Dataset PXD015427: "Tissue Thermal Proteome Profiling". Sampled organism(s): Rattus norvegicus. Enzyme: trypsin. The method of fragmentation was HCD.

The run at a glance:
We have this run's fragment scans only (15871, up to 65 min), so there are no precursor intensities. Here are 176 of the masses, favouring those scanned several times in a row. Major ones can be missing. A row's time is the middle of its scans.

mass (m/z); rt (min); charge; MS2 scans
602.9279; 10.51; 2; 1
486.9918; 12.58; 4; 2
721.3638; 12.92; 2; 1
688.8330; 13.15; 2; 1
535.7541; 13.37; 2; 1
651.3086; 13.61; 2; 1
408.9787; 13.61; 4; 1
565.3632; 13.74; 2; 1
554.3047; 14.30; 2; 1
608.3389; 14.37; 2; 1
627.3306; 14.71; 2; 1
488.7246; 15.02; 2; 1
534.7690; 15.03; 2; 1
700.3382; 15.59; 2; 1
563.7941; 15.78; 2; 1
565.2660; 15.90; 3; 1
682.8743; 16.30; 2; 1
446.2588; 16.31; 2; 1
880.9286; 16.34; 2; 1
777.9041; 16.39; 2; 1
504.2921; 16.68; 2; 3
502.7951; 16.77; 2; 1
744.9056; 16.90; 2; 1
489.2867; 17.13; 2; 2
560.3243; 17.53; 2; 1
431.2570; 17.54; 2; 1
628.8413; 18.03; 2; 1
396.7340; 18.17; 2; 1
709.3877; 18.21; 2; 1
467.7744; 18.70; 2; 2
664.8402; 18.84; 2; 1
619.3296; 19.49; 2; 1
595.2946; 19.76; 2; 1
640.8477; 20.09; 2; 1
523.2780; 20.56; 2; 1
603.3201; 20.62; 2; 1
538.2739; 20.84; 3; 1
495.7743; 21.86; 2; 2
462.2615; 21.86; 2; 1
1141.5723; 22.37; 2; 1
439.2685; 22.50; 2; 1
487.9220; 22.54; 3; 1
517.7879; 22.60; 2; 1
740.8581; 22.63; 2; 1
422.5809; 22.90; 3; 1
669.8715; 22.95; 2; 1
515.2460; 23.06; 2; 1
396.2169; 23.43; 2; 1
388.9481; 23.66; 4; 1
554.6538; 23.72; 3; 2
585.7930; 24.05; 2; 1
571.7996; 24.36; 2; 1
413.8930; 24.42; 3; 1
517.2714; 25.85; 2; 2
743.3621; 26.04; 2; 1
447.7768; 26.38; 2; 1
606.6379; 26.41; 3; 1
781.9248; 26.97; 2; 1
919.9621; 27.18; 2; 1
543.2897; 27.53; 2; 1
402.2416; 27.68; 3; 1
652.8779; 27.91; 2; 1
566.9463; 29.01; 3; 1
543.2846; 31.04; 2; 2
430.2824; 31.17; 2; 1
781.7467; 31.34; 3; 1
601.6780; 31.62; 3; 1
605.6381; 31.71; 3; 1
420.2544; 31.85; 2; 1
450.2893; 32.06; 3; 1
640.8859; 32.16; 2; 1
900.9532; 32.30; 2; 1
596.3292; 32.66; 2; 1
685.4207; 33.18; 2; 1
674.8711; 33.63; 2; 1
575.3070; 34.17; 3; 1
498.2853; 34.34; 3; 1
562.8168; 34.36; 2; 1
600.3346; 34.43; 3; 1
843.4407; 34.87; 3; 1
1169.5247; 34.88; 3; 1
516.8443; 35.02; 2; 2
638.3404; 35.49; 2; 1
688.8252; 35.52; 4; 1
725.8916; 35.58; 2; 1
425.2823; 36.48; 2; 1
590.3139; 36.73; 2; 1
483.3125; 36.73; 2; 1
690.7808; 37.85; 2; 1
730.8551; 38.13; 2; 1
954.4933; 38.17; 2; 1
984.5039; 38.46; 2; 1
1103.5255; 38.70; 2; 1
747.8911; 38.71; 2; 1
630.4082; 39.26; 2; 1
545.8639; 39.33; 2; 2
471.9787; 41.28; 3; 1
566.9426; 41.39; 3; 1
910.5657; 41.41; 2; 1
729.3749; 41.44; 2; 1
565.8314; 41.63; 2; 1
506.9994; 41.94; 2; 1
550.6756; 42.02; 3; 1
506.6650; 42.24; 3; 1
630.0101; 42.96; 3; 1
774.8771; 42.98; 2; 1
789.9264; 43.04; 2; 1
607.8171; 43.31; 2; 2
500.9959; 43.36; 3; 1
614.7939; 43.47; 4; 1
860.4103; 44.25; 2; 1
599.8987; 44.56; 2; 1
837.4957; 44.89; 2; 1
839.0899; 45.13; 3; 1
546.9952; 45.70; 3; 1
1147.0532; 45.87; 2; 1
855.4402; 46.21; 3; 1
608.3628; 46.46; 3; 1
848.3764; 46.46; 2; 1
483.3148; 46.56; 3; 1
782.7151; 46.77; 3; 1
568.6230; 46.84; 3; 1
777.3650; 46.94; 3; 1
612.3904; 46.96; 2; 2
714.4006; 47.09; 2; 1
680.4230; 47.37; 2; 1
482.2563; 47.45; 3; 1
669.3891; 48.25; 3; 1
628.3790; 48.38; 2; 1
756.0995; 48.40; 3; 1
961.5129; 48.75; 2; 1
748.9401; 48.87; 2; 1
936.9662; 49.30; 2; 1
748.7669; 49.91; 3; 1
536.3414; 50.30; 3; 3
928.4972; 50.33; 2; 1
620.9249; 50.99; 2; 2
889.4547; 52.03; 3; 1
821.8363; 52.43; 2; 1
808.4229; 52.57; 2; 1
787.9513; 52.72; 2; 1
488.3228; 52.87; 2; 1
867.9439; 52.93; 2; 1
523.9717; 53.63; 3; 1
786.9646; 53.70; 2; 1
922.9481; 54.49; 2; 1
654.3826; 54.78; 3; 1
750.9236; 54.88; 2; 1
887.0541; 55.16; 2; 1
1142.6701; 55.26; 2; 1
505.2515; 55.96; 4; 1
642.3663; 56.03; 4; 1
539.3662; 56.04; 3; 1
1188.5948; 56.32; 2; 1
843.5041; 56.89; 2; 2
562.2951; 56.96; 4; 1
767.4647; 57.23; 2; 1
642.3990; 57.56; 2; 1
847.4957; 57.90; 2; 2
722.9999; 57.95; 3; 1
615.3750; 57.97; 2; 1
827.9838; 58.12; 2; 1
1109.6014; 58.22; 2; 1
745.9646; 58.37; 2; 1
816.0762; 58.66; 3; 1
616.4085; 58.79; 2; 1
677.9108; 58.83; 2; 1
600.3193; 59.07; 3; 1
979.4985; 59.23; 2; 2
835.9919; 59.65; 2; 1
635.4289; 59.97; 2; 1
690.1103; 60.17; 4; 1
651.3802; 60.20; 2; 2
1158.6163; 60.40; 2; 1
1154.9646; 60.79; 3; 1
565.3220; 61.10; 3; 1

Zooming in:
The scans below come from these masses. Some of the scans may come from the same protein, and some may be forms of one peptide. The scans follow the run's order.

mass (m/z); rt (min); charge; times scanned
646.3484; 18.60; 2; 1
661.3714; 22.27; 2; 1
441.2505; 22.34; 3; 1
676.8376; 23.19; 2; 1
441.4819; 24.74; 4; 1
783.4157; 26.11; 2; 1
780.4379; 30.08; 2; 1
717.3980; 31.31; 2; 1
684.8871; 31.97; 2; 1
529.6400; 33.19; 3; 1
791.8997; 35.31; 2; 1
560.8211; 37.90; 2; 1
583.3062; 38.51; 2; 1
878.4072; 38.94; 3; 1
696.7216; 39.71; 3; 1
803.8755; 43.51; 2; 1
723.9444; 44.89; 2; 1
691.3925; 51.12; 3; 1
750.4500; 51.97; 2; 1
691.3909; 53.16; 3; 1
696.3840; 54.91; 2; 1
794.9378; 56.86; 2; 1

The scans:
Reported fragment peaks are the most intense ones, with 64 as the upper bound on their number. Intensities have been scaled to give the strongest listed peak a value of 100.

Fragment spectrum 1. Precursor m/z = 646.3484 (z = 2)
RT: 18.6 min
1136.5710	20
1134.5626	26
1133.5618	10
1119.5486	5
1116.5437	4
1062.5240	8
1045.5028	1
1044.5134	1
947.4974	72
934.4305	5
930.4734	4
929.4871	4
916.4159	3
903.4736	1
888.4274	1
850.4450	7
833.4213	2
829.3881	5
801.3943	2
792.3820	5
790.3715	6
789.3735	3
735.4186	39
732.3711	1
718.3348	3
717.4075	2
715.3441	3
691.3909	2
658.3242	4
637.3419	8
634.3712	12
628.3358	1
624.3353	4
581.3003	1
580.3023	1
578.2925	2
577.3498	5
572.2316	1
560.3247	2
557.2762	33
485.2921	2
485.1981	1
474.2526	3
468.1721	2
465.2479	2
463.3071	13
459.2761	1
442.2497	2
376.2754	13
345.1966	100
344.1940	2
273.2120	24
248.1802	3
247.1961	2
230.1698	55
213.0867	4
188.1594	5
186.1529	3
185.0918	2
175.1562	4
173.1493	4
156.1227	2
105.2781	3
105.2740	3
Fragment annotation: 376.2754 -> y1, 463.3071 -> y2, 577.3498 -> y3, 634.3712 -> y4, 735.4186 -> y5, 850.4450 -> y6, 947.4974 -> y7, 474.2526 -> y7++, 345.1966 -> b1, 442.2497 -> b2, 557.2762 -> b3, 658.3242 -> b4, 715.3441 -> b5, 829.3881 -> b6, 916.4159 -> b7, 560.3247 -> y3-NH3, 717.4075 -> y5-H2O, 833.4213 -> y6-NH3, 929.4871 -> y7-H2O, 930.4734 -> y7-NH3, 465.2479 -> y7-H2O++, 801.3943 -> a6, 888.4274 -> a7, 637.3419 -> p-H2O++, 185.0918 -> int(PD-CO), 213.0867 -> int(PD), 485.1981 -> int(PDTGN), 572.2316 -> int(PDTGNS), 230.1698 -> intact tag
Candidate: [TMT6plex]-DPDTGNSK[TMT6plex]
Match confidence: near certain, 99%

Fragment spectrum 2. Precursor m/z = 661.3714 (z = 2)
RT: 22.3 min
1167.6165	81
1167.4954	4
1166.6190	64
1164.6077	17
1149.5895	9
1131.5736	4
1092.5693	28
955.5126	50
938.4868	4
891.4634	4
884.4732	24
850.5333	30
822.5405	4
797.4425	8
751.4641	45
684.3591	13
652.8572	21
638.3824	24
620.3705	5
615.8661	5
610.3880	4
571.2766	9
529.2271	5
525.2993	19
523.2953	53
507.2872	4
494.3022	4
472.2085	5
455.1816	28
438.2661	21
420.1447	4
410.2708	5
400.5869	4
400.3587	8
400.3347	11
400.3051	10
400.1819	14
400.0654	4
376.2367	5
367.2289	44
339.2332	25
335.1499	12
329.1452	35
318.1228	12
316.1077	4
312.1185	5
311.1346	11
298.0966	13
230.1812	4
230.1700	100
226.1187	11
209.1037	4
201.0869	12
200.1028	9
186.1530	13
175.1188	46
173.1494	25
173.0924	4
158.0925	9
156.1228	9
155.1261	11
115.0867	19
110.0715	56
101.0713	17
Fragment annotation: 175.1188 -> y1, 335.1499 -> y2, 472.2085 -> y3, 571.2766 -> y4, 684.3591 -> y5, 797.4425 -> y6, 884.4732 -> y7, 955.5126 -> y8, 367.2289 -> b1, 438.2661 -> b2, 525.2993 -> b3, 638.3824 -> b4, 751.4641 -> b5, 376.2367 -> b5++, 850.5333 -> b6, 494.3022 -> b7++, 158.0925 -> y1-NH3, 318.1228 -> y2-NH3, 455.1816 -> y3-NH3, 938.4868 -> y8-NH3, 507.2872 -> b3-H2O, 620.3705 -> b4-H2O, 339.2332 -> a1, 410.2708 -> a2, 610.3880 -> a4, 822.5405 -> a6, 652.8572 -> p-NH3++, 298.0966 -> int(HC[Carbamidomethyl]), 110.0715 -> imm(H), 230.1700 -> intact tag
Candidate: [TMT6plex]-HASILVHC[Carbamidomethyl]R
Match confidence: near certain, 99%

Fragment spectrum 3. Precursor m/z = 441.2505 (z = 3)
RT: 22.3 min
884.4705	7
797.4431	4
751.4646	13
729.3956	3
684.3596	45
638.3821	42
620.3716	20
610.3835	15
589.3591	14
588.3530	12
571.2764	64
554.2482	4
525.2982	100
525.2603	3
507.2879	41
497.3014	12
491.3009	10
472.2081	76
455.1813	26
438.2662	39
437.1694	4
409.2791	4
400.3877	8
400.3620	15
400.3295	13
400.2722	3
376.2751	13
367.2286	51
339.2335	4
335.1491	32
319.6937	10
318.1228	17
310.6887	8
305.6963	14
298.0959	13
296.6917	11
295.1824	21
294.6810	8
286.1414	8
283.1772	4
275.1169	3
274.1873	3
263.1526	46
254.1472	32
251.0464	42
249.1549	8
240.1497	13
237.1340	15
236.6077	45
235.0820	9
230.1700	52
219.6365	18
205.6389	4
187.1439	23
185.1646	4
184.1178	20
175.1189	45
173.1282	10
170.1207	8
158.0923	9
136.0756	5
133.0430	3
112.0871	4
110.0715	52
The same neutral mass as scan 2, in a different charge state and at about the same time. Shared peaks include scan 2's b5, y1, y2, y3, y4, y5, y6 and y7.
Fragment annotation: 175.1189 -> y1, 335.1491 -> y2, 472.2081 -> y3, 236.6077 -> y3++, 571.2764 -> y4, 286.1414 -> y4++, 684.3596 -> y5, 797.4431 -> y6, 884.4705 -> y7, 367.2286 -> b1, 184.1178 -> b1++, 438.2662 -> b2, 219.6365 -> b2++, 525.2982 -> b3, 263.1526 -> b3++, 638.3821 -> b4, 319.6937 -> b4++, 751.4646 -> b5, 158.0923 -> y1-NH3, 318.1228 -> y2-NH3, 455.1813 -> y3-NH3, 554.2482 -> y4-NH3, 507.2879 -> b3-H2O, 254.1472 -> b3-H2O++, 620.3716 -> b4-H2O, 310.6887 -> b4-H2O++, 339.2335 -> a1, 497.3014 -> a3, 610.3835 -> a4, 237.1340 -> int(VH), 298.0959 -> int(HC[Carbamidomethyl]), 110.0715 -> imm(H), 112.0871 -> imm(R-NH3), 133.0430 -> imm(C(cam)), 230.1700 -> intact tag
Candidate: [TMT6plex]-HASILVHC[Carbamidomethyl]R
Match confidence: near certain, 99%

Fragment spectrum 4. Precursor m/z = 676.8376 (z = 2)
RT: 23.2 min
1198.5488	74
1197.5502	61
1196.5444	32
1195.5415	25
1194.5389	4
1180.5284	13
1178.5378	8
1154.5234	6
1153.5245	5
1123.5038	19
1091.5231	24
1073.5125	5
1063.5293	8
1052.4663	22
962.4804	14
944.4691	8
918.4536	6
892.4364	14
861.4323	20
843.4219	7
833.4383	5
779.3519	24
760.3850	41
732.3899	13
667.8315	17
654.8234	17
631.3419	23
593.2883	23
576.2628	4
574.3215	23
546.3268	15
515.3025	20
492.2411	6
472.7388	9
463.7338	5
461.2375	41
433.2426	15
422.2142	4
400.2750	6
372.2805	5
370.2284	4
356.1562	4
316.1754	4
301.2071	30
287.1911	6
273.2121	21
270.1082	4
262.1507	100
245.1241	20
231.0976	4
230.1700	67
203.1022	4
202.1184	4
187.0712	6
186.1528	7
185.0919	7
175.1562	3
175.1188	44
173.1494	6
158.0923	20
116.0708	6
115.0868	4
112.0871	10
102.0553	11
Fragment annotation: 175.1188 -> y1, 262.1507 -> y2, 492.2411 -> y4, 593.2883 -> y5, 779.3519 -> y7, 892.4364 -> y8, 1052.4663 -> y9, 301.2071 -> b1, 461.2375 -> b2, 574.3215 -> b3, 631.3419 -> b4, 760.3850 -> b5, 861.4323 -> b6, 962.4804 -> b7, 1091.5231 -> b8, 158.0923 -> y1-NH3, 245.1241 -> y2-NH3, 576.2628 -> y5-NH3, 843.4219 -> b6-H2O, 944.4691 -> b7-H2O, 1073.5125 -> b8-H2O, 273.2121 -> a1, 433.2426 -> a2, 546.3268 -> a3, 732.3899 -> a5, 833.4383 -> a6, 1063.5293 -> a8, 667.8315 -> p-H2O++, 185.0919 -> int(TT-H2O), 187.0712 -> int(GE), 203.1022 -> int(TT), 231.0976 -> int(ET), 102.0553 -> imm(E), 112.0871 -> imm(R-NH3), 230.1700 -> intact tag
Candidate: [TMT6plex]-AC[Carbamidomethyl]IGETTESR
Match confidence: near certain, 99%

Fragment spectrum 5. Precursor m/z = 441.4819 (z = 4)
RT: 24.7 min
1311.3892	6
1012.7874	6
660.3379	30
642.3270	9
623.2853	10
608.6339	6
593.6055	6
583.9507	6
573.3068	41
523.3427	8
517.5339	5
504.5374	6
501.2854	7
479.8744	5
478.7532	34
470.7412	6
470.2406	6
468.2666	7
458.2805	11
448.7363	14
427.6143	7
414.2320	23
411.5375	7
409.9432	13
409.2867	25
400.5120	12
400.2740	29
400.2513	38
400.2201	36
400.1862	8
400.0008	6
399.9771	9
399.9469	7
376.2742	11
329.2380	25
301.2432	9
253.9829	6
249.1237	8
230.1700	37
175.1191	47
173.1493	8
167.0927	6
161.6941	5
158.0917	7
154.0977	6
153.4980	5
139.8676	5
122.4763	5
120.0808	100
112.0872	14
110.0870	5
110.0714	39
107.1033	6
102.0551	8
Fragment annotation: 175.1191 -> y1, 414.2320 -> y7++, 478.7532 -> y8++, 329.2380 -> b1, 458.2805 -> b2, 573.3068 -> b3, 660.3379 -> b4, 158.0917 -> y1-NH3, 468.2666 -> y4-NH3, 470.2406 -> y8-NH3++, 642.3270 -> b4-H2O, 301.2432 -> a1, 102.0551 -> imm(E), 112.0872 -> imm(R-NH3), 120.0808 -> imm(F), 230.1700 -> intact tag, 470.7412 -> y8-NH3++ isotope
Candidate: [TMT6plex]-VEDSFEGERPGRR
Match confidence: very likely, 95%

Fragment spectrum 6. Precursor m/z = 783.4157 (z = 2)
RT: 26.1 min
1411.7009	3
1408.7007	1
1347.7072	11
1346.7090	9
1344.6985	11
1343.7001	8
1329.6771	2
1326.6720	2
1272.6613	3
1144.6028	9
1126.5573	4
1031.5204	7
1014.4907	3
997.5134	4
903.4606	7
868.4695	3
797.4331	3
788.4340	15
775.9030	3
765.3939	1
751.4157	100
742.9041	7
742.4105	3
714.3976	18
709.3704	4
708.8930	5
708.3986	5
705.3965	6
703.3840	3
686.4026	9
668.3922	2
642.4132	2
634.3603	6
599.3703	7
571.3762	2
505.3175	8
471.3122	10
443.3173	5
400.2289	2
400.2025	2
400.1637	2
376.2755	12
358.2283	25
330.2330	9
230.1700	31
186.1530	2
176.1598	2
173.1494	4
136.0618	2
Fragment annotation: 376.2755 -> y1, 505.3175 -> y2, 634.3603 -> y3, 705.3965 -> y4, 358.2283 -> b1, 471.3122 -> b2, 599.3703 -> b3, 714.3976 -> b4, 788.4340 -> y5-CH4SO, 903.4606 -> y6-CH4SO, 1031.5204 -> y7-CH4SO, 1144.6028 -> y8-CH4SO, 797.4331 -> b5-CH4SO, 868.4695 -> b6-CH4SO, 997.5134 -> b7-CH4SO, 1126.5573 -> b8-CH4SO, 330.2330 -> a1, 443.3173 -> a2, 571.3762 -> a3, 686.4026 -> a4, 751.4157 -> p-CH4SO++, 230.1700 -> intact tag
Candidate: [TMT6plex]-QIQDM[Oxidation]AEEK[TMT6plex]
Match confidence: near certain, 99%

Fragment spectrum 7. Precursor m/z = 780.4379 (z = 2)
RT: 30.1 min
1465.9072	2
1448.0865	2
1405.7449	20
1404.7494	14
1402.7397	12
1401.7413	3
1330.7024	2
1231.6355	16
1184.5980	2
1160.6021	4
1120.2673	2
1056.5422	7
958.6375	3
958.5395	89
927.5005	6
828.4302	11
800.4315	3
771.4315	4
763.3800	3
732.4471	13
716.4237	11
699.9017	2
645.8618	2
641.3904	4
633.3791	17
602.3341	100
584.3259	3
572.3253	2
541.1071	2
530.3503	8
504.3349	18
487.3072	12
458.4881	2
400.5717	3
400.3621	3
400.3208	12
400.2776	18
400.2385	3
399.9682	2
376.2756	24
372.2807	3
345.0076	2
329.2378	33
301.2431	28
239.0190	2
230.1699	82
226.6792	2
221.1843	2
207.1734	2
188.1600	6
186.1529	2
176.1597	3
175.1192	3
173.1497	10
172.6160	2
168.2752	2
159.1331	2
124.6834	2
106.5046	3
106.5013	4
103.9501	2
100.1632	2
Fragment annotation: 376.2756 -> y1, 504.3349 -> y2, 633.3791 -> y3, 732.4471 -> y4, 958.5395 -> y6, 1160.6021 -> y8, 1231.6355 -> y9, 329.2378 -> b1, 400.2776 -> b2, 487.3072 -> b3, 602.3341 -> b4, 828.4302 -> b6, 927.5005 -> b7, 1056.5422 -> b8, 1184.5980 -> b9, 584.3259 -> b4-H2O, 301.2431 -> a1, 372.2807 -> a2, 800.4315 -> a6, 771.4315 -> p-H2O++, 230.1699 -> intact tag
Candidate: [TMT6plex]-VASDPEVEQK[TMT6plex]
Match confidence: near certain, 99%

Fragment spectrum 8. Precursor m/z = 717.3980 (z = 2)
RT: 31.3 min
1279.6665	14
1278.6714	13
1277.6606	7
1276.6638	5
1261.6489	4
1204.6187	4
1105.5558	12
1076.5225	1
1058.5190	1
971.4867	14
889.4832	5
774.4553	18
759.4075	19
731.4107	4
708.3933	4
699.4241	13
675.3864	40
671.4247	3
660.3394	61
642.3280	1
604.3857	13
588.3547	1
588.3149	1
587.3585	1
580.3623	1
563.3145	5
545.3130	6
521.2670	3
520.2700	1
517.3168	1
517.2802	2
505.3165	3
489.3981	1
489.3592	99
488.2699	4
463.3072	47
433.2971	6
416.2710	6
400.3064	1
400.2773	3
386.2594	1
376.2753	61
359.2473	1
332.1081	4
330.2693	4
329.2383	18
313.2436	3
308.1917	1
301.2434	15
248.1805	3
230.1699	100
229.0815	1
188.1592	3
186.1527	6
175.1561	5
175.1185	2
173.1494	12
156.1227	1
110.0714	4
Fragment annotation: 376.2753 -> y1, 463.3072 -> y2, 675.3864 -> y4, 774.4553 -> y5, 889.4832 -> y6, 1105.5558 -> y8, 329.2383 -> b1, 416.2710 -> b2, 545.3130 -> b3, 660.3394 -> b4, 759.4075 -> b5, 971.4867 -> b7, 1058.5190 -> b8, 359.2473 -> y1-NH3, 642.3280 -> b4-H2O, 301.2434 -> a1, 517.3168 -> a3, 731.4107 -> a5, 708.3933 -> p-H2O++, 332.1081 -> int(SED), 230.1699 -> intact tag
Candidate: [TMT6plex]-VSEDVPDSK[TMT6plex]
Match confidence: near certain, 99%

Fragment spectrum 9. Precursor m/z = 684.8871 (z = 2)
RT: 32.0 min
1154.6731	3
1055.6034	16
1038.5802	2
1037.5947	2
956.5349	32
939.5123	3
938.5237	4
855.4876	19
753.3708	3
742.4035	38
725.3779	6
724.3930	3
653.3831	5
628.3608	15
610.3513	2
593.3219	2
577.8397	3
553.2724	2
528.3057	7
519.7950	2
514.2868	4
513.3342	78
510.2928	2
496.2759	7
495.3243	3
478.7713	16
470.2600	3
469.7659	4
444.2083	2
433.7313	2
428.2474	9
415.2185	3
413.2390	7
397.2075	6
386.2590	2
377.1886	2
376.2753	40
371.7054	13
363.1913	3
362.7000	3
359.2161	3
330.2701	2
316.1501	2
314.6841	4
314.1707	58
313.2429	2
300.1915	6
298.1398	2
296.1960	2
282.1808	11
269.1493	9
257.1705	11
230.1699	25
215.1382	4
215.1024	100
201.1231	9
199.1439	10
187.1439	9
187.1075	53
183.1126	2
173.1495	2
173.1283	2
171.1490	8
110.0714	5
Fragment annotation: 376.2753 -> y1, 513.3342 -> y2, 628.3608 -> y3, 742.4035 -> y4, 855.4876 -> y5, 428.2474 -> y5++, 956.5349 -> y6, 478.7713 -> y6++, 1055.6034 -> y7, 528.3057 -> y7++, 1154.6731 -> y8, 577.8397 -> y8++, 215.1024 -> b2, 314.1707 -> b3, 413.2390 -> b4, 514.2868 -> b5, 495.3243 -> y2-H2O, 610.3513 -> y3-H2O, 725.3779 -> y4-NH3, 938.5237 -> y6-H2O, 939.5123 -> y6-NH3, 469.7659 -> y6-H2O++, 470.2600 -> y6-NH3++, 1037.5947 -> y7-H2O, 1038.5802 -> y7-NH3, 519.7950 -> y7-NH3++, 496.2759 -> b5-H2O, 724.3930 -> b7-NH3, 187.1075 -> a2, 171.1490 -> int(VV-CO), 173.1283 -> int(VT-CO), 183.1126 -> int(VT-H2O), 187.1439 -> int(TI-CO), 199.1439 -> int(VV), 201.1231 -> int(VT), 215.1382 -> int(TI), 282.1808 -> int(VVT-H2O), 300.1915 -> int(VVT), 444.2083 -> int(TIND), 110.0714 -> imm(H), 230.1699 -> intact tag
Candidate: DVVVTINDHK[TMT6plex]
Match confidence: near certain, 99%

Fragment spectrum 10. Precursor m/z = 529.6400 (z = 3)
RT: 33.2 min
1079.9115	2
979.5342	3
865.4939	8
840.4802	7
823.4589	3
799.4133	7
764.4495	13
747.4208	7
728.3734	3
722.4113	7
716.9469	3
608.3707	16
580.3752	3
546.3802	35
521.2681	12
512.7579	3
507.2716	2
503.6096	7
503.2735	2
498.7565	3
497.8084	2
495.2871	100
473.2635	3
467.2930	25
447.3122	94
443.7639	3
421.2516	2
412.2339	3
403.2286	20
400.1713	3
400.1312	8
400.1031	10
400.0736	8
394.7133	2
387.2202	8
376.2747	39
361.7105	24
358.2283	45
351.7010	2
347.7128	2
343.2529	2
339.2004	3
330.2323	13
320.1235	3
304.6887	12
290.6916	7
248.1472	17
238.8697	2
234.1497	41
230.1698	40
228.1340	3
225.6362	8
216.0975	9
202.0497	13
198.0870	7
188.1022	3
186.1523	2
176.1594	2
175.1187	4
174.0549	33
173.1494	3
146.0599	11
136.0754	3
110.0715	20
Fragment annotation: 376.2747 -> y1, 447.3122 -> y2, 546.3802 -> y3, 764.4495 -> y4, 865.4939 -> y5, 979.5342 -> y6, 358.2283 -> b1, 495.2871 -> b2, 248.1472 -> b2++, 608.3707 -> b3, 304.6887 -> b3++, 722.4113 -> b4, 361.7105 -> b4++, 823.4589 -> b5, 412.2339 -> b5++, 521.2681 -> b6++, 747.4208 -> y4-NH3, 403.2286 -> b5-H2O++, 512.7579 -> b6-NH3++, 330.2323 -> a1, 467.2930 -> a2, 580.3752 -> a3, 188.1022 -> int(NT-CO), 198.0870 -> int(NT-H2O), 216.0975 -> int(NT), 228.1340 -> int(IN), 320.1235 -> int(TW[Dioxidation]), 110.0715 -> imm(H), 230.1698 -> intact tag
Candidate: [TMT6plex]-QHINTW[Dioxidation]VAK[TMT6plex]
Match confidence: very likely, 90%

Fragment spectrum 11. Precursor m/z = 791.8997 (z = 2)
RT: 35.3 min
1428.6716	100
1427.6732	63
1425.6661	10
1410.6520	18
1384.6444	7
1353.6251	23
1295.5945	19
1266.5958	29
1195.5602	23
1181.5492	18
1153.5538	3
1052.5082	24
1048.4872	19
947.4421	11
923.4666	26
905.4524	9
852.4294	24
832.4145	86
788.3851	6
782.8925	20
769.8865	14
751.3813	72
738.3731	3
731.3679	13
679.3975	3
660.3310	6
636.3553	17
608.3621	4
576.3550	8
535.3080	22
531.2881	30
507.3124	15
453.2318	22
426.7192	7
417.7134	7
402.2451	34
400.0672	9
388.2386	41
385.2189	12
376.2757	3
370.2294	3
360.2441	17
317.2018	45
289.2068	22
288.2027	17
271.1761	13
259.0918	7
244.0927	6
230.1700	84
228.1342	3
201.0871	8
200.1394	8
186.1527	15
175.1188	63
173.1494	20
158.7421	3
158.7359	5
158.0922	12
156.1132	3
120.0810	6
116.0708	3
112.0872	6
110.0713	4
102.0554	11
Fragment annotation: 175.1188 -> y1, 288.2027 -> y2, 402.2451 -> y3, 531.2881 -> y4, 660.3310 -> y5, 731.3679 -> y6, 832.4145 -> y7, 947.4421 -> y8, 1048.4872 -> y9, 1195.5602 -> y10, 1266.5958 -> y11, 317.2018 -> b1, 388.2386 -> b2, 535.3080 -> b3, 636.3553 -> b4, 751.3813 -> b5, 852.4294 -> b6, 923.4666 -> b7, 1052.5082 -> b8, 1181.5492 -> b9, 1295.5945 -> b10, 158.0922 -> y1-NH3, 271.1761 -> y2-NH3, 385.2189 -> y3-NH3, 370.2294 -> b2-H2O, 905.4524 -> b7-H2O, 289.2068 -> a1, 360.2441 -> a2, 507.3124 -> a3, 608.3621 -> a4, 1153.5538 -> a9, 782.8925 -> p-H2O++, 200.1394 -> int(NI-CO), 201.0871 -> int(AE), 228.1342 -> int(NI), 244.0927 -> int(EN), 259.0918 -> int(EE), 102.0554 -> imm(E), 112.0872 -> imm(R-NH3), 120.0810 -> imm(F), 230.1700 -> intact tag
Candidate: [TMT6plex]-SAFTDTAEENIR
Match confidence: near certain, 99%

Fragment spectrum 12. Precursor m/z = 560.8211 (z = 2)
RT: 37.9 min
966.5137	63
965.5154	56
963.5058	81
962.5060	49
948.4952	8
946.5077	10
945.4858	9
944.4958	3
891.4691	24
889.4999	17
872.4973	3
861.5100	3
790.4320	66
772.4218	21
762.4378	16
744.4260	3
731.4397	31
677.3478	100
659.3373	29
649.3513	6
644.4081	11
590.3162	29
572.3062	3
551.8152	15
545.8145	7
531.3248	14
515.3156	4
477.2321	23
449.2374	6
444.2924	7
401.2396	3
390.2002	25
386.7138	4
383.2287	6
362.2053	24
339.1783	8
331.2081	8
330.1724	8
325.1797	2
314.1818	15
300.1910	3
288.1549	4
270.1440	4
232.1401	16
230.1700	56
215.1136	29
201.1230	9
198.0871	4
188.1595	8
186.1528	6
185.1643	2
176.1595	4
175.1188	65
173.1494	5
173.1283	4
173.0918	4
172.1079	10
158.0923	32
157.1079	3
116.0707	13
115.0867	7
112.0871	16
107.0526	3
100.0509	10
Fragment annotation: 175.1188 -> y1, 232.1401 -> y2, 331.2081 -> y3, 444.2924 -> y4, 531.3248 -> y5, 644.4081 -> y6, 731.4397 -> y7, 390.2002 -> b1, 477.2321 -> b2, 590.3162 -> b3, 677.3478 -> b4, 790.4320 -> b5, 889.4999 -> b6, 157.1079 -> y1-H2O, 158.0923 -> y1-NH3, 215.1136 -> y2-NH3, 314.1818 -> y3-NH3, 572.3062 -> b3-H2O, 659.3373 -> b4-H2O, 772.4218 -> b5-H2O, 362.2053 -> a1, 449.2374 -> a2, 649.3513 -> a4, 762.4378 -> a5, 861.5100 -> a6, 551.8152 -> p-H2O++, 173.1283 -> int(SL-CO), 201.1230 -> int(SL), 270.1440 -> int(SLS-H2O), 288.1549 -> int(SLS), 300.1910 -> int(SLV), 401.2396 -> int(SLSL), 112.0871 -> imm(R-NH3), 230.1700 -> intact tag
Candidate: [TMT6plex]-C[Carbamidomethyl]SLSLVGR
Match confidence: near certain, 99%

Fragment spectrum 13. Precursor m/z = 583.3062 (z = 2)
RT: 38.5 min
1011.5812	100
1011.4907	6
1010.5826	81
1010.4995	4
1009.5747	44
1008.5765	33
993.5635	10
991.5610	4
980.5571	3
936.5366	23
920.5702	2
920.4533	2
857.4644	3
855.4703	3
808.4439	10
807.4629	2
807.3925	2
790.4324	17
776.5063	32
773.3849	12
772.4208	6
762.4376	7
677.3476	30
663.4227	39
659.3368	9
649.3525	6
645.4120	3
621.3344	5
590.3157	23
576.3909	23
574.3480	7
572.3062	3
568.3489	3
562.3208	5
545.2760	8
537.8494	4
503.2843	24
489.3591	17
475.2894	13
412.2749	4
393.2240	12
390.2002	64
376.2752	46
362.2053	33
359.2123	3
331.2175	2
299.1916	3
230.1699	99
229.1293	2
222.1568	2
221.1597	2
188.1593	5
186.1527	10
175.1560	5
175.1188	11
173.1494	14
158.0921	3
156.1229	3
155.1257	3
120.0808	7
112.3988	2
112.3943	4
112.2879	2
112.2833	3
Fragment annotation: 175.1188 -> y1, 393.2240 -> y3, 621.3344 -> y5, 807.3925 -> y7, 359.2123 -> b1, 545.2760 -> b3, 773.3849 -> b5, 920.4533 -> b6, 158.0921 -> y1-NH3, 229.1293 -> y2-NH3, 331.2175 -> a1, 120.0808 -> imm(F), 230.1699 -> intact tag
Candidate: [TMT6plex]-EADLDFAR
Match confidence: very likely, 90%

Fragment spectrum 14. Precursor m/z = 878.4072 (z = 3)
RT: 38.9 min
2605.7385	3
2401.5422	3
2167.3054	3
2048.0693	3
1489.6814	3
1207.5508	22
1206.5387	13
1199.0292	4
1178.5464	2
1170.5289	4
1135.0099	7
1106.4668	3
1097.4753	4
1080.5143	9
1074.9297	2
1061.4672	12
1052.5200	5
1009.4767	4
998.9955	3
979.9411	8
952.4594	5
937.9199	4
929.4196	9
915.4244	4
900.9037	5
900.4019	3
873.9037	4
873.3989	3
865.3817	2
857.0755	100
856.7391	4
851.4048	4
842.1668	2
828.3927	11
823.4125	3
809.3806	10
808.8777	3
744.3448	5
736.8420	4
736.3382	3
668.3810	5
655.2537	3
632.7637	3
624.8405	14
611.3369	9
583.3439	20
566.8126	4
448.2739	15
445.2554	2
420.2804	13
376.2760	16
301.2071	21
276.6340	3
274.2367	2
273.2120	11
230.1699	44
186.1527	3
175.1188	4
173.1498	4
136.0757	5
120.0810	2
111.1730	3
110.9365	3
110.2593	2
Fragment annotation: 376.2760 -> y1, 668.3810 -> y3, 808.8777 -> y11++, 873.3989 -> y12++, 937.9199 -> y13++, 301.2071 -> b1, 448.2739 -> b2, 611.3369 -> b3, 736.3382 -> y9-NH3++, 929.4196 -> y13-NH3++, 823.4125 -> b5-CH4SO, 952.4594 -> b6-CH4SO, 1009.4767 -> b7-CH4SO, 1080.5143 -> b8-CH4SO, 273.2120 -> a1, 420.2804 -> a2, 583.3439 -> a3, 856.7391 -> p-CH4SO+++, 120.0810 -> imm(F), 136.0757 -> imm(Y), 230.1699 -> intact tag, 736.8420 -> y9-NH3++ isotope, 809.3806 -> y11++ isotope, 857.0755 -> p-CH4SO+++ isotope, 873.9037 -> y12++ isotope
Candidate: [TMT6plex]-AFYM[Oxidation]EEGAPYC[Carbamidomethyl]ERDYEK[TMT6plex] isolated at M+1
Match confidence: near certain, 99%

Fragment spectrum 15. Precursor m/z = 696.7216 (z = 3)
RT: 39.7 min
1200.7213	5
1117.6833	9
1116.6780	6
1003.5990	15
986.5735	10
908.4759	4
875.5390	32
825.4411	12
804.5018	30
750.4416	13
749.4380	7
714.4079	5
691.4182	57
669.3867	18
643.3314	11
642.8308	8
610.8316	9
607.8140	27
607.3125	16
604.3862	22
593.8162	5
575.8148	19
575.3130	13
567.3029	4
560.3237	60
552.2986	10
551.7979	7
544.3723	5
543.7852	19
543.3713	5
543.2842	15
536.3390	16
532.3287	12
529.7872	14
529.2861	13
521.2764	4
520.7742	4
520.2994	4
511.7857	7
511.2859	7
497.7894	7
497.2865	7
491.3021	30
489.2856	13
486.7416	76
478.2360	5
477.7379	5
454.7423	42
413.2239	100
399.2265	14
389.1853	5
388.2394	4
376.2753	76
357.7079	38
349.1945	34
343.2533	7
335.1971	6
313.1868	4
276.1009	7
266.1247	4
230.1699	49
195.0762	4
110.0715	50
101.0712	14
Fragment annotation: 376.2753 -> y1, 491.3021 -> y2, 604.3862 -> y3, 691.4182 -> y4, 804.5018 -> y5, 875.5390 -> y6, 1003.5990 -> y7, 1116.6780 -> y8, 388.2394 -> b2, 489.2856 -> b3, 560.3237 -> b4, 349.1945 -> b5++, 825.4411 -> b6, 413.2239 -> b6++, 486.7416 -> b7++, 543.2842 -> b8++, 607.3125 -> b9++, 642.8308 -> b10++, 986.5735 -> y7-NH3, 908.4759 -> b7-CH4SO, 477.7379 -> b7-H2O++, 532.3287 -> a4, 266.1247 -> int(HQ), 276.1009 -> int(QM[Oxidation]), 313.1868 -> int(IQA), 389.1853 -> int(QM[Oxidation]I), 101.0712 -> imm(Q), 110.0715 -> imm(H), 230.1699 -> intact tag, 478.2360 -> b7-H2O++ isotope, 543.7852 -> b8++ isotope, 643.3314 -> b10++ isotope
Candidate: [TMT6plex]-GTTAHQM[Oxidation]IQALSLDK[TMT6plex]
Match confidence: near certain, 99%

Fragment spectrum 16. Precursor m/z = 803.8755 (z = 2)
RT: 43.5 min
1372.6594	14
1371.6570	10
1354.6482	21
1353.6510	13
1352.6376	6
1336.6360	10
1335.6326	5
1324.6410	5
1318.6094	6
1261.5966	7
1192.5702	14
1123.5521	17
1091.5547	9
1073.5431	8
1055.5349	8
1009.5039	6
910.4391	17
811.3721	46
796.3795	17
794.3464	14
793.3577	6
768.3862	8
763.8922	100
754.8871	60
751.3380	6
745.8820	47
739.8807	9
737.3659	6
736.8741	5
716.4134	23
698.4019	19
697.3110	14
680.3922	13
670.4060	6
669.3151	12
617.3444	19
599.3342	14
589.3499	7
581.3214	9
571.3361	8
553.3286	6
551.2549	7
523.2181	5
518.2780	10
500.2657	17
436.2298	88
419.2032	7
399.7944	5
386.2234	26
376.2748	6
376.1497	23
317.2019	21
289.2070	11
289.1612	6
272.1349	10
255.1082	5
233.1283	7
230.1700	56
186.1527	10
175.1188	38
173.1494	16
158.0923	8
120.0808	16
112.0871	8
Fragment annotation: 175.1188 -> y1, 289.1612 -> y2, 436.2298 -> y3, 551.2549 -> y4, 811.3721 -> y6, 910.4391 -> y7, 1009.5039 -> y8, 1123.5521 -> y9, 317.2019 -> b1, 697.3110 -> b4, 796.3795 -> b5, 158.0923 -> y1-NH3, 272.1349 -> y2-NH3, 419.2032 -> y3-NH3, 793.3577 -> y6-H2O, 794.3464 -> y6-NH3, 1192.5702 -> y10-H3PO4, 386.2234 -> b2-H3PO4, 500.2657 -> b3-H3PO4, 599.3342 -> b4-H3PO4, 698.4019 -> b5-H3PO4, 1073.5431 -> b8-H3PO4, 289.2070 -> a1, 669.3151 -> a4, 768.3862 -> a5, 754.8871 -> p-H3PO4++, 376.1497 -> int(PYD), 523.2181 -> int(PYDF), 112.0871 -> imm(R-NH3), 120.0808 -> imm(F), 230.1700 -> intact tag
Candidate: [TMT6plex]-SS[Phospho]NVVPYDFNR
Match confidence: near certain, 99%

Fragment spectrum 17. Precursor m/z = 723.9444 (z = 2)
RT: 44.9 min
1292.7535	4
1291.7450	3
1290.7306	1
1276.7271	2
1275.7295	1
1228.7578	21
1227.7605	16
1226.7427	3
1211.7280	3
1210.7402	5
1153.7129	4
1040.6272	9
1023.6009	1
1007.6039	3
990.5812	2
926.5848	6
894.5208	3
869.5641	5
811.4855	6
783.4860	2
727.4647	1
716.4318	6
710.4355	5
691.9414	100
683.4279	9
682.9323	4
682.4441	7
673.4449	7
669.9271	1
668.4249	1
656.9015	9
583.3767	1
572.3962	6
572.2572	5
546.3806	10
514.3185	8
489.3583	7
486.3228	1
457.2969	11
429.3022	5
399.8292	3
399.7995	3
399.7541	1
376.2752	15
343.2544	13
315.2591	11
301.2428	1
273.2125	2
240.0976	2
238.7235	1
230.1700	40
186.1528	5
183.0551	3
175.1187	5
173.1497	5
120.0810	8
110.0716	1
Fragment annotation: 376.2752 -> y1, 489.3583 -> y2, 990.5812 -> y7, 343.2544 -> b1, 457.2969 -> b2, 514.3185 -> b3, 710.4355 -> b5, 811.4855 -> b6, 572.3962 -> y3-CH4SO, 673.4449 -> y4-CH4SO, 869.5641 -> y6-CH4SO, 926.5848 -> y7-CH4SO, 1040.6272 -> y8-CH4SO, 894.5208 -> b7-CH4SO, 1007.6039 -> b8-CH4SO, 315.2591 -> a1, 429.3022 -> a2, 486.3228 -> a3, 682.4441 -> a5, 783.4860 -> a6, 691.9414 -> p-CH4SO++, 230.1700 -> intact tag
Candidate: [TMT6plex]-LNGPVTM[Oxidation]LK[TMT6plex]
Match confidence: near certain, 99%

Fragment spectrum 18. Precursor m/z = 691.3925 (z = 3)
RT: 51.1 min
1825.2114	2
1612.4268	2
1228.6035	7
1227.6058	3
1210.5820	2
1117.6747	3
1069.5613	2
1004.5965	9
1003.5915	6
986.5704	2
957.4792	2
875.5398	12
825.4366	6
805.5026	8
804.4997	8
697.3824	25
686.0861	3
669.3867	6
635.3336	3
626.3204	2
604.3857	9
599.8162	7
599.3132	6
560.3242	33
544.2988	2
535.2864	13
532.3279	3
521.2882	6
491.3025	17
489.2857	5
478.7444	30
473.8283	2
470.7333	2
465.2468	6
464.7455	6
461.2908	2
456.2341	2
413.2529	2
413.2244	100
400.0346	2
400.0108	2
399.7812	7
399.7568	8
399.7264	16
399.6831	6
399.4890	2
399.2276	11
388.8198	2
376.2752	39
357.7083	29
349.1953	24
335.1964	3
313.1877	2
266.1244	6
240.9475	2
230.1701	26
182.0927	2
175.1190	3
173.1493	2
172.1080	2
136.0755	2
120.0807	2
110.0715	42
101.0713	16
Against scan 15, this peptide measures about 15.99 Da lighter. The peaks in common include scan 15's b6, b6++, y1, y2, y3, y5, y6 and y7. Moved by the same mass, divided by the ion's charge: that scan's b7++ to 478.7444, b8++ to 535.2864, b9++ to 599.3132.
Fragment annotation: 376.2752 -> y1, 491.3025 -> y2, 604.3857 -> y3, 804.4997 -> y5, 875.5398 -> y6, 1003.5915 -> y7, 489.2857 -> b3, 560.3242 -> b4, 697.3824 -> b5, 349.1953 -> b5++, 825.4366 -> b6, 413.2244 -> b6++, 478.7444 -> b7++, 1069.5613 -> b8, 535.2864 -> b8++, 599.3132 -> b9++, 986.5704 -> y7-NH3, 626.3204 -> b10-NH3++, 461.2908 -> a3, 532.3279 -> a4, 669.3867 -> a5, 266.1244 -> int(HQ), 313.1877 -> int(IQA), 101.0713 -> imm(Q), 110.0715 -> imm(H), 230.1701 -> intact tag, 599.8162 -> b9++ isotope
Candidate: [TMT6plex]-GTTAHQMIQALSLDK[TMT6plex]
Match confidence: near certain, 99%

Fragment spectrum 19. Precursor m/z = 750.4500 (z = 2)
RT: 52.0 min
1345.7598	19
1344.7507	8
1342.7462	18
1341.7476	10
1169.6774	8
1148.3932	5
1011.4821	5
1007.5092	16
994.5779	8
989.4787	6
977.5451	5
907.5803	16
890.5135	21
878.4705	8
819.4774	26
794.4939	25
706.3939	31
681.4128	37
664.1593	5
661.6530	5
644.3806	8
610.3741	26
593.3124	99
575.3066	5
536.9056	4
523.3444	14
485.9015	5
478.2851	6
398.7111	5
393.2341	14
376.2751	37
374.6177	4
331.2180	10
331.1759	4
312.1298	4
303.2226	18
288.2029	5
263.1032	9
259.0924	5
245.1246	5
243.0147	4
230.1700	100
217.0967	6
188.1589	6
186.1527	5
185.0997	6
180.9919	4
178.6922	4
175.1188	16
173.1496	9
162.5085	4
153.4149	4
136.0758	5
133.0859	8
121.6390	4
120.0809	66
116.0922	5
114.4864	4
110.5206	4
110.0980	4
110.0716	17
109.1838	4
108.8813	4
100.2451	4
Fragment annotation: 376.2751 -> y1, 523.3444 -> y2, 610.3741 -> y3, 681.4128 -> y4, 794.4939 -> y5, 907.5803 -> y6, 1169.6774 -> y8, 331.2180 -> b1, 478.2851 -> b2, 593.3124 -> b3, 706.3939 -> b4, 819.4774 -> b5, 890.5135 -> b6, 977.5451 -> b7, 575.3066 -> b3-H2O, 303.2226 -> a1, 263.1032 -> int(FD), 120.0809 -> imm(F), 230.1700 -> intact tag
Candidate: [TMT6plex]-TFDILASFK[TMT6plex]
Match confidence: near certain, 99%

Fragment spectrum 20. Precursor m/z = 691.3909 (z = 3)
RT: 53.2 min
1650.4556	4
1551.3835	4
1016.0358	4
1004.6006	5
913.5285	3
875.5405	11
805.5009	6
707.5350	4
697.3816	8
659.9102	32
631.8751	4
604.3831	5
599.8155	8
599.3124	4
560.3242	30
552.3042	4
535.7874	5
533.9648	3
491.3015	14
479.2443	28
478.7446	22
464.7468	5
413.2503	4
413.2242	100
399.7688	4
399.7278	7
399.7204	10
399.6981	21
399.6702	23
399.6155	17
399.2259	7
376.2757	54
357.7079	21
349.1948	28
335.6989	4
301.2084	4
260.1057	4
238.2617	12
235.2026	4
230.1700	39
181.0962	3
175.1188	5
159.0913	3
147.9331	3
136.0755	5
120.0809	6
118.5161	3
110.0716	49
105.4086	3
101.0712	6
Same precursor as scan 18, but 2 min later. Shared peaks include that scan's b5++, b6++, b7++, b9++, y1, y2, y3 and y6.
Fragment annotation: 376.2757 -> y1, 491.3015 -> y2, 604.3831 -> y3, 875.5405 -> y6, 560.3242 -> b4, 697.3816 -> b5, 349.1948 -> b5++, 413.2242 -> b6++, 478.7446 -> b7++, 599.3124 -> b9++, 260.1057 -> int(QM), 101.0712 -> imm(Q), 110.0716 -> imm(H), 230.1700 -> intact tag
Candidate: [TMT6plex]-GTTAHQMIQALSLDK[TMT6plex]
Match confidence: near certain, 99%

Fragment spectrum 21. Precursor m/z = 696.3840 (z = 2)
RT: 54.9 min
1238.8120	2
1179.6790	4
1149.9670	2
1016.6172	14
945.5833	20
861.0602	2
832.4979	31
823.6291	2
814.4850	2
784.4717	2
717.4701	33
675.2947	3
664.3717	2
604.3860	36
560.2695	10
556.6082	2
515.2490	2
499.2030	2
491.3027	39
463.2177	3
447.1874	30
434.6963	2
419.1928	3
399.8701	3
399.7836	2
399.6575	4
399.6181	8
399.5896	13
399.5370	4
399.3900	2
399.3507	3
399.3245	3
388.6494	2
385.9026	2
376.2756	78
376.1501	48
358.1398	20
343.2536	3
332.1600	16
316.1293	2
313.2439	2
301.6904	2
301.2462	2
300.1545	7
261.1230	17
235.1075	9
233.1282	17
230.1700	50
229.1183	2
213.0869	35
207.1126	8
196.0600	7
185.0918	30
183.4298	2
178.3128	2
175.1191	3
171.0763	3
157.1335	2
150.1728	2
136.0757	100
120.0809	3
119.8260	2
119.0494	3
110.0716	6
Fragment annotation: 376.2756 -> y1, 491.3027 -> y2, 604.3860 -> y3, 717.4701 -> y4, 832.4979 -> y5, 945.5833 -> y6, 1016.6172 -> y7, 1179.6790 -> y8, 213.0869 -> b2, 376.1501 -> b3, 447.1874 -> b4, 560.2695 -> b5, 675.2947 -> b6, 814.4850 -> y5-H2O, 358.1398 -> b3-H2O, 185.0918 -> a2, 419.1928 -> a4, 207.1126 -> int(YA-CO), 229.1183 -> int(LD), 233.1282 -> int(PY-CO), 235.1075 -> int(YA), 261.1230 -> int(PY), 300.1545 -> int(ALD), 332.1600 -> int(PYA), 463.2177 -> int(YALD), 136.0757 -> imm(Y), 230.1700 -> intact tag
Candidate: DPYALDLIDK[TMT6plex]
Match confidence: near certain, 99%

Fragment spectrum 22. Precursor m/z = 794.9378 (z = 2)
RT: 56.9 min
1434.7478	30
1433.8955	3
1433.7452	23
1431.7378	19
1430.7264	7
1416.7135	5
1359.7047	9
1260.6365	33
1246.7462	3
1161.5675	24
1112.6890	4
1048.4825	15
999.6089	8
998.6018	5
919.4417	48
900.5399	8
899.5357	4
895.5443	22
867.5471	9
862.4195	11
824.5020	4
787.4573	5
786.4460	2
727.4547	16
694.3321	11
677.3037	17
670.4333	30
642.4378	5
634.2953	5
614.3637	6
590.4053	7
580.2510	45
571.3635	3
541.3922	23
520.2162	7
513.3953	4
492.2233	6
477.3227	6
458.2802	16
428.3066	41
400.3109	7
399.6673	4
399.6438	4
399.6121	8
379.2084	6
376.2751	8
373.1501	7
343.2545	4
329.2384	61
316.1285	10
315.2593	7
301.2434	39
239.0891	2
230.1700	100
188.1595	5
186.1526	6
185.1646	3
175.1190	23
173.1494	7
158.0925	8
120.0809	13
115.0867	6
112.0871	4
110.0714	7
Fragment annotation: 175.1190 -> y1, 379.2084 -> y3, 694.3321 -> y5, 862.4195 -> y7, 919.4417 -> y8, 1048.4825 -> y9, 1161.5675 -> y10, 1260.6365 -> y11, 329.2384 -> b1, 428.3066 -> b2, 541.3922 -> b3, 670.4333 -> b4, 727.4547 -> b5, 824.5020 -> b6, 895.5443 -> b7, 158.0925 -> y1-NH3, 580.2510 -> y4-NH3, 677.3037 -> y5-NH3, 301.2434 -> a1, 400.3109 -> a2, 513.3953 -> a3, 642.4378 -> a4, 867.5471 -> a7, 316.1285 -> int(PW[Dioxidation]), 373.1501 -> int(PW[Dioxidation]G), 520.2162 -> int(PW[Dioxidation]GF), 112.0871 -> imm(R-NH3), 120.0809 -> imm(F), 230.1700 -> intact tag
Candidate: [TMT6plex]-VVLEGPAPW[Dioxidation]GFR
Match confidence: very likely, 90%

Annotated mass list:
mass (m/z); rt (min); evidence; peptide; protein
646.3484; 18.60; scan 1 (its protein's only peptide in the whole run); [TMT6plex]-DPDTGNSK[TMT6plex]; Sf3b4 (rests on one peptide)
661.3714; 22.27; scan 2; [TMT6plex]-HASILVHC[Carbamidomethyl]R; Ptprc
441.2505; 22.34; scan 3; [TMT6plex]-HASILVHC[Carbamidomethyl]R; Ptprc
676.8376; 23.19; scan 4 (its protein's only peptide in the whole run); [TMT6plex]-AC[Carbamidomethyl]IGETTESR; Complement component C7 (A0ABK0M8W6) (rests on one peptide)
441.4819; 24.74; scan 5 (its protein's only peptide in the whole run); [TMT6plex]-VEDSFEGERPGRR; Bend3 (rests on one peptide)
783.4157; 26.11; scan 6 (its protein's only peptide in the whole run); [TMT6plex]-QIQDM[Oxidation]AEEK[TMT6plex]; Erc1 (rests on one peptide)
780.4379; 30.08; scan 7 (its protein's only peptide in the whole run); [TMT6plex]-VASDPEVEQK[TMT6plex]; Anln (rests on one peptide)
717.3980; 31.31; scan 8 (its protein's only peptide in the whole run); [TMT6plex]-VSEDVPDSK[TMT6plex]; Ints9 (rests on one peptide)
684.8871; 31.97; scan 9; DVVVTINDHK[TMT6plex]; Ptprc
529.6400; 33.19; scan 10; [TMT6plex]-QHINTW[Dioxidation]VAK[TMT6plex]; Serpinb6b
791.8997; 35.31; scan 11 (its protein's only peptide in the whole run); [TMT6plex]-SAFTDTAEENIR; Snx7 (rests on one peptide)
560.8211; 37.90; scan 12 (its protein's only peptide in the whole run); [TMT6plex]-C[Carbamidomethyl]SLSLVGR; Fhl2 (rests on one peptide)
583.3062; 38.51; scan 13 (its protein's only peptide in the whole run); [TMT6plex]-EADLDFAR; Exoc4 (rests on one peptide)
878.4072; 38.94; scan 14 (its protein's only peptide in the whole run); [TMT6plex]-AFYM[Oxidation]EEGAPYC[Carbamidomethyl]ERDYEK[TMT6plex] isolated at M+1; Pdlim7 (rests on one peptide)
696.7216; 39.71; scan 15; [TMT6plex]-GTTAHQM[Oxidation]IQALSLDK[TMT6plex]; Serpinb6b
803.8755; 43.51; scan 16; [TMT6plex]-SS[Phospho]NVVPYDFNR; Ptprc
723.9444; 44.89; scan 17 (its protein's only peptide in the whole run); [TMT6plex]-LNGPVTM[Oxidation]LK[TMT6plex]; Galnt1 (rests on one peptide)
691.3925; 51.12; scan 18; [TMT6plex]-GTTAHQMIQALSLDK[TMT6plex]; Serpinb6b
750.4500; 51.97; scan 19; [TMT6plex]-TFDILASFK[TMT6plex]; Serpinb6b
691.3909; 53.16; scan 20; [TMT6plex]-GTTAHQMIQALSLDK[TMT6plex]; Serpinb6b
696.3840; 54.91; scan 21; DPYALDLIDK[TMT6plex]; Cdk9
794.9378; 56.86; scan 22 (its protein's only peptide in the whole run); [TMT6plex]-VVLEGPAPW[Dioxidation]GFR; Pdlim7 (rests on one peptide)

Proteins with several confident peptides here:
- Scans 2, 3, 9 and 16: 3 peptides of Receptor-type tyrosine-protein phosphatase C (Ptprc, P04157). These scans cover residues 747-756, 943-953 and 1130-1138 of its 1273 residues.
- Scans 10, 15, 18, 19 and 20: 3 peptides of Serine (or cysteine) peptidase inhibitor, clade B, member 6b (Serpinb6b, A0A8I5ZQA7). These scans cover residues 47-61, 101-109 and 134-142 of its 388 residues.
- Scans 14 and 22: 2 peptides of PDZ and LIM domain protein 7 (Pdlim7, Q9Z1Z9). These scans cover residues 6-17 and 378-394 of its 457 residues.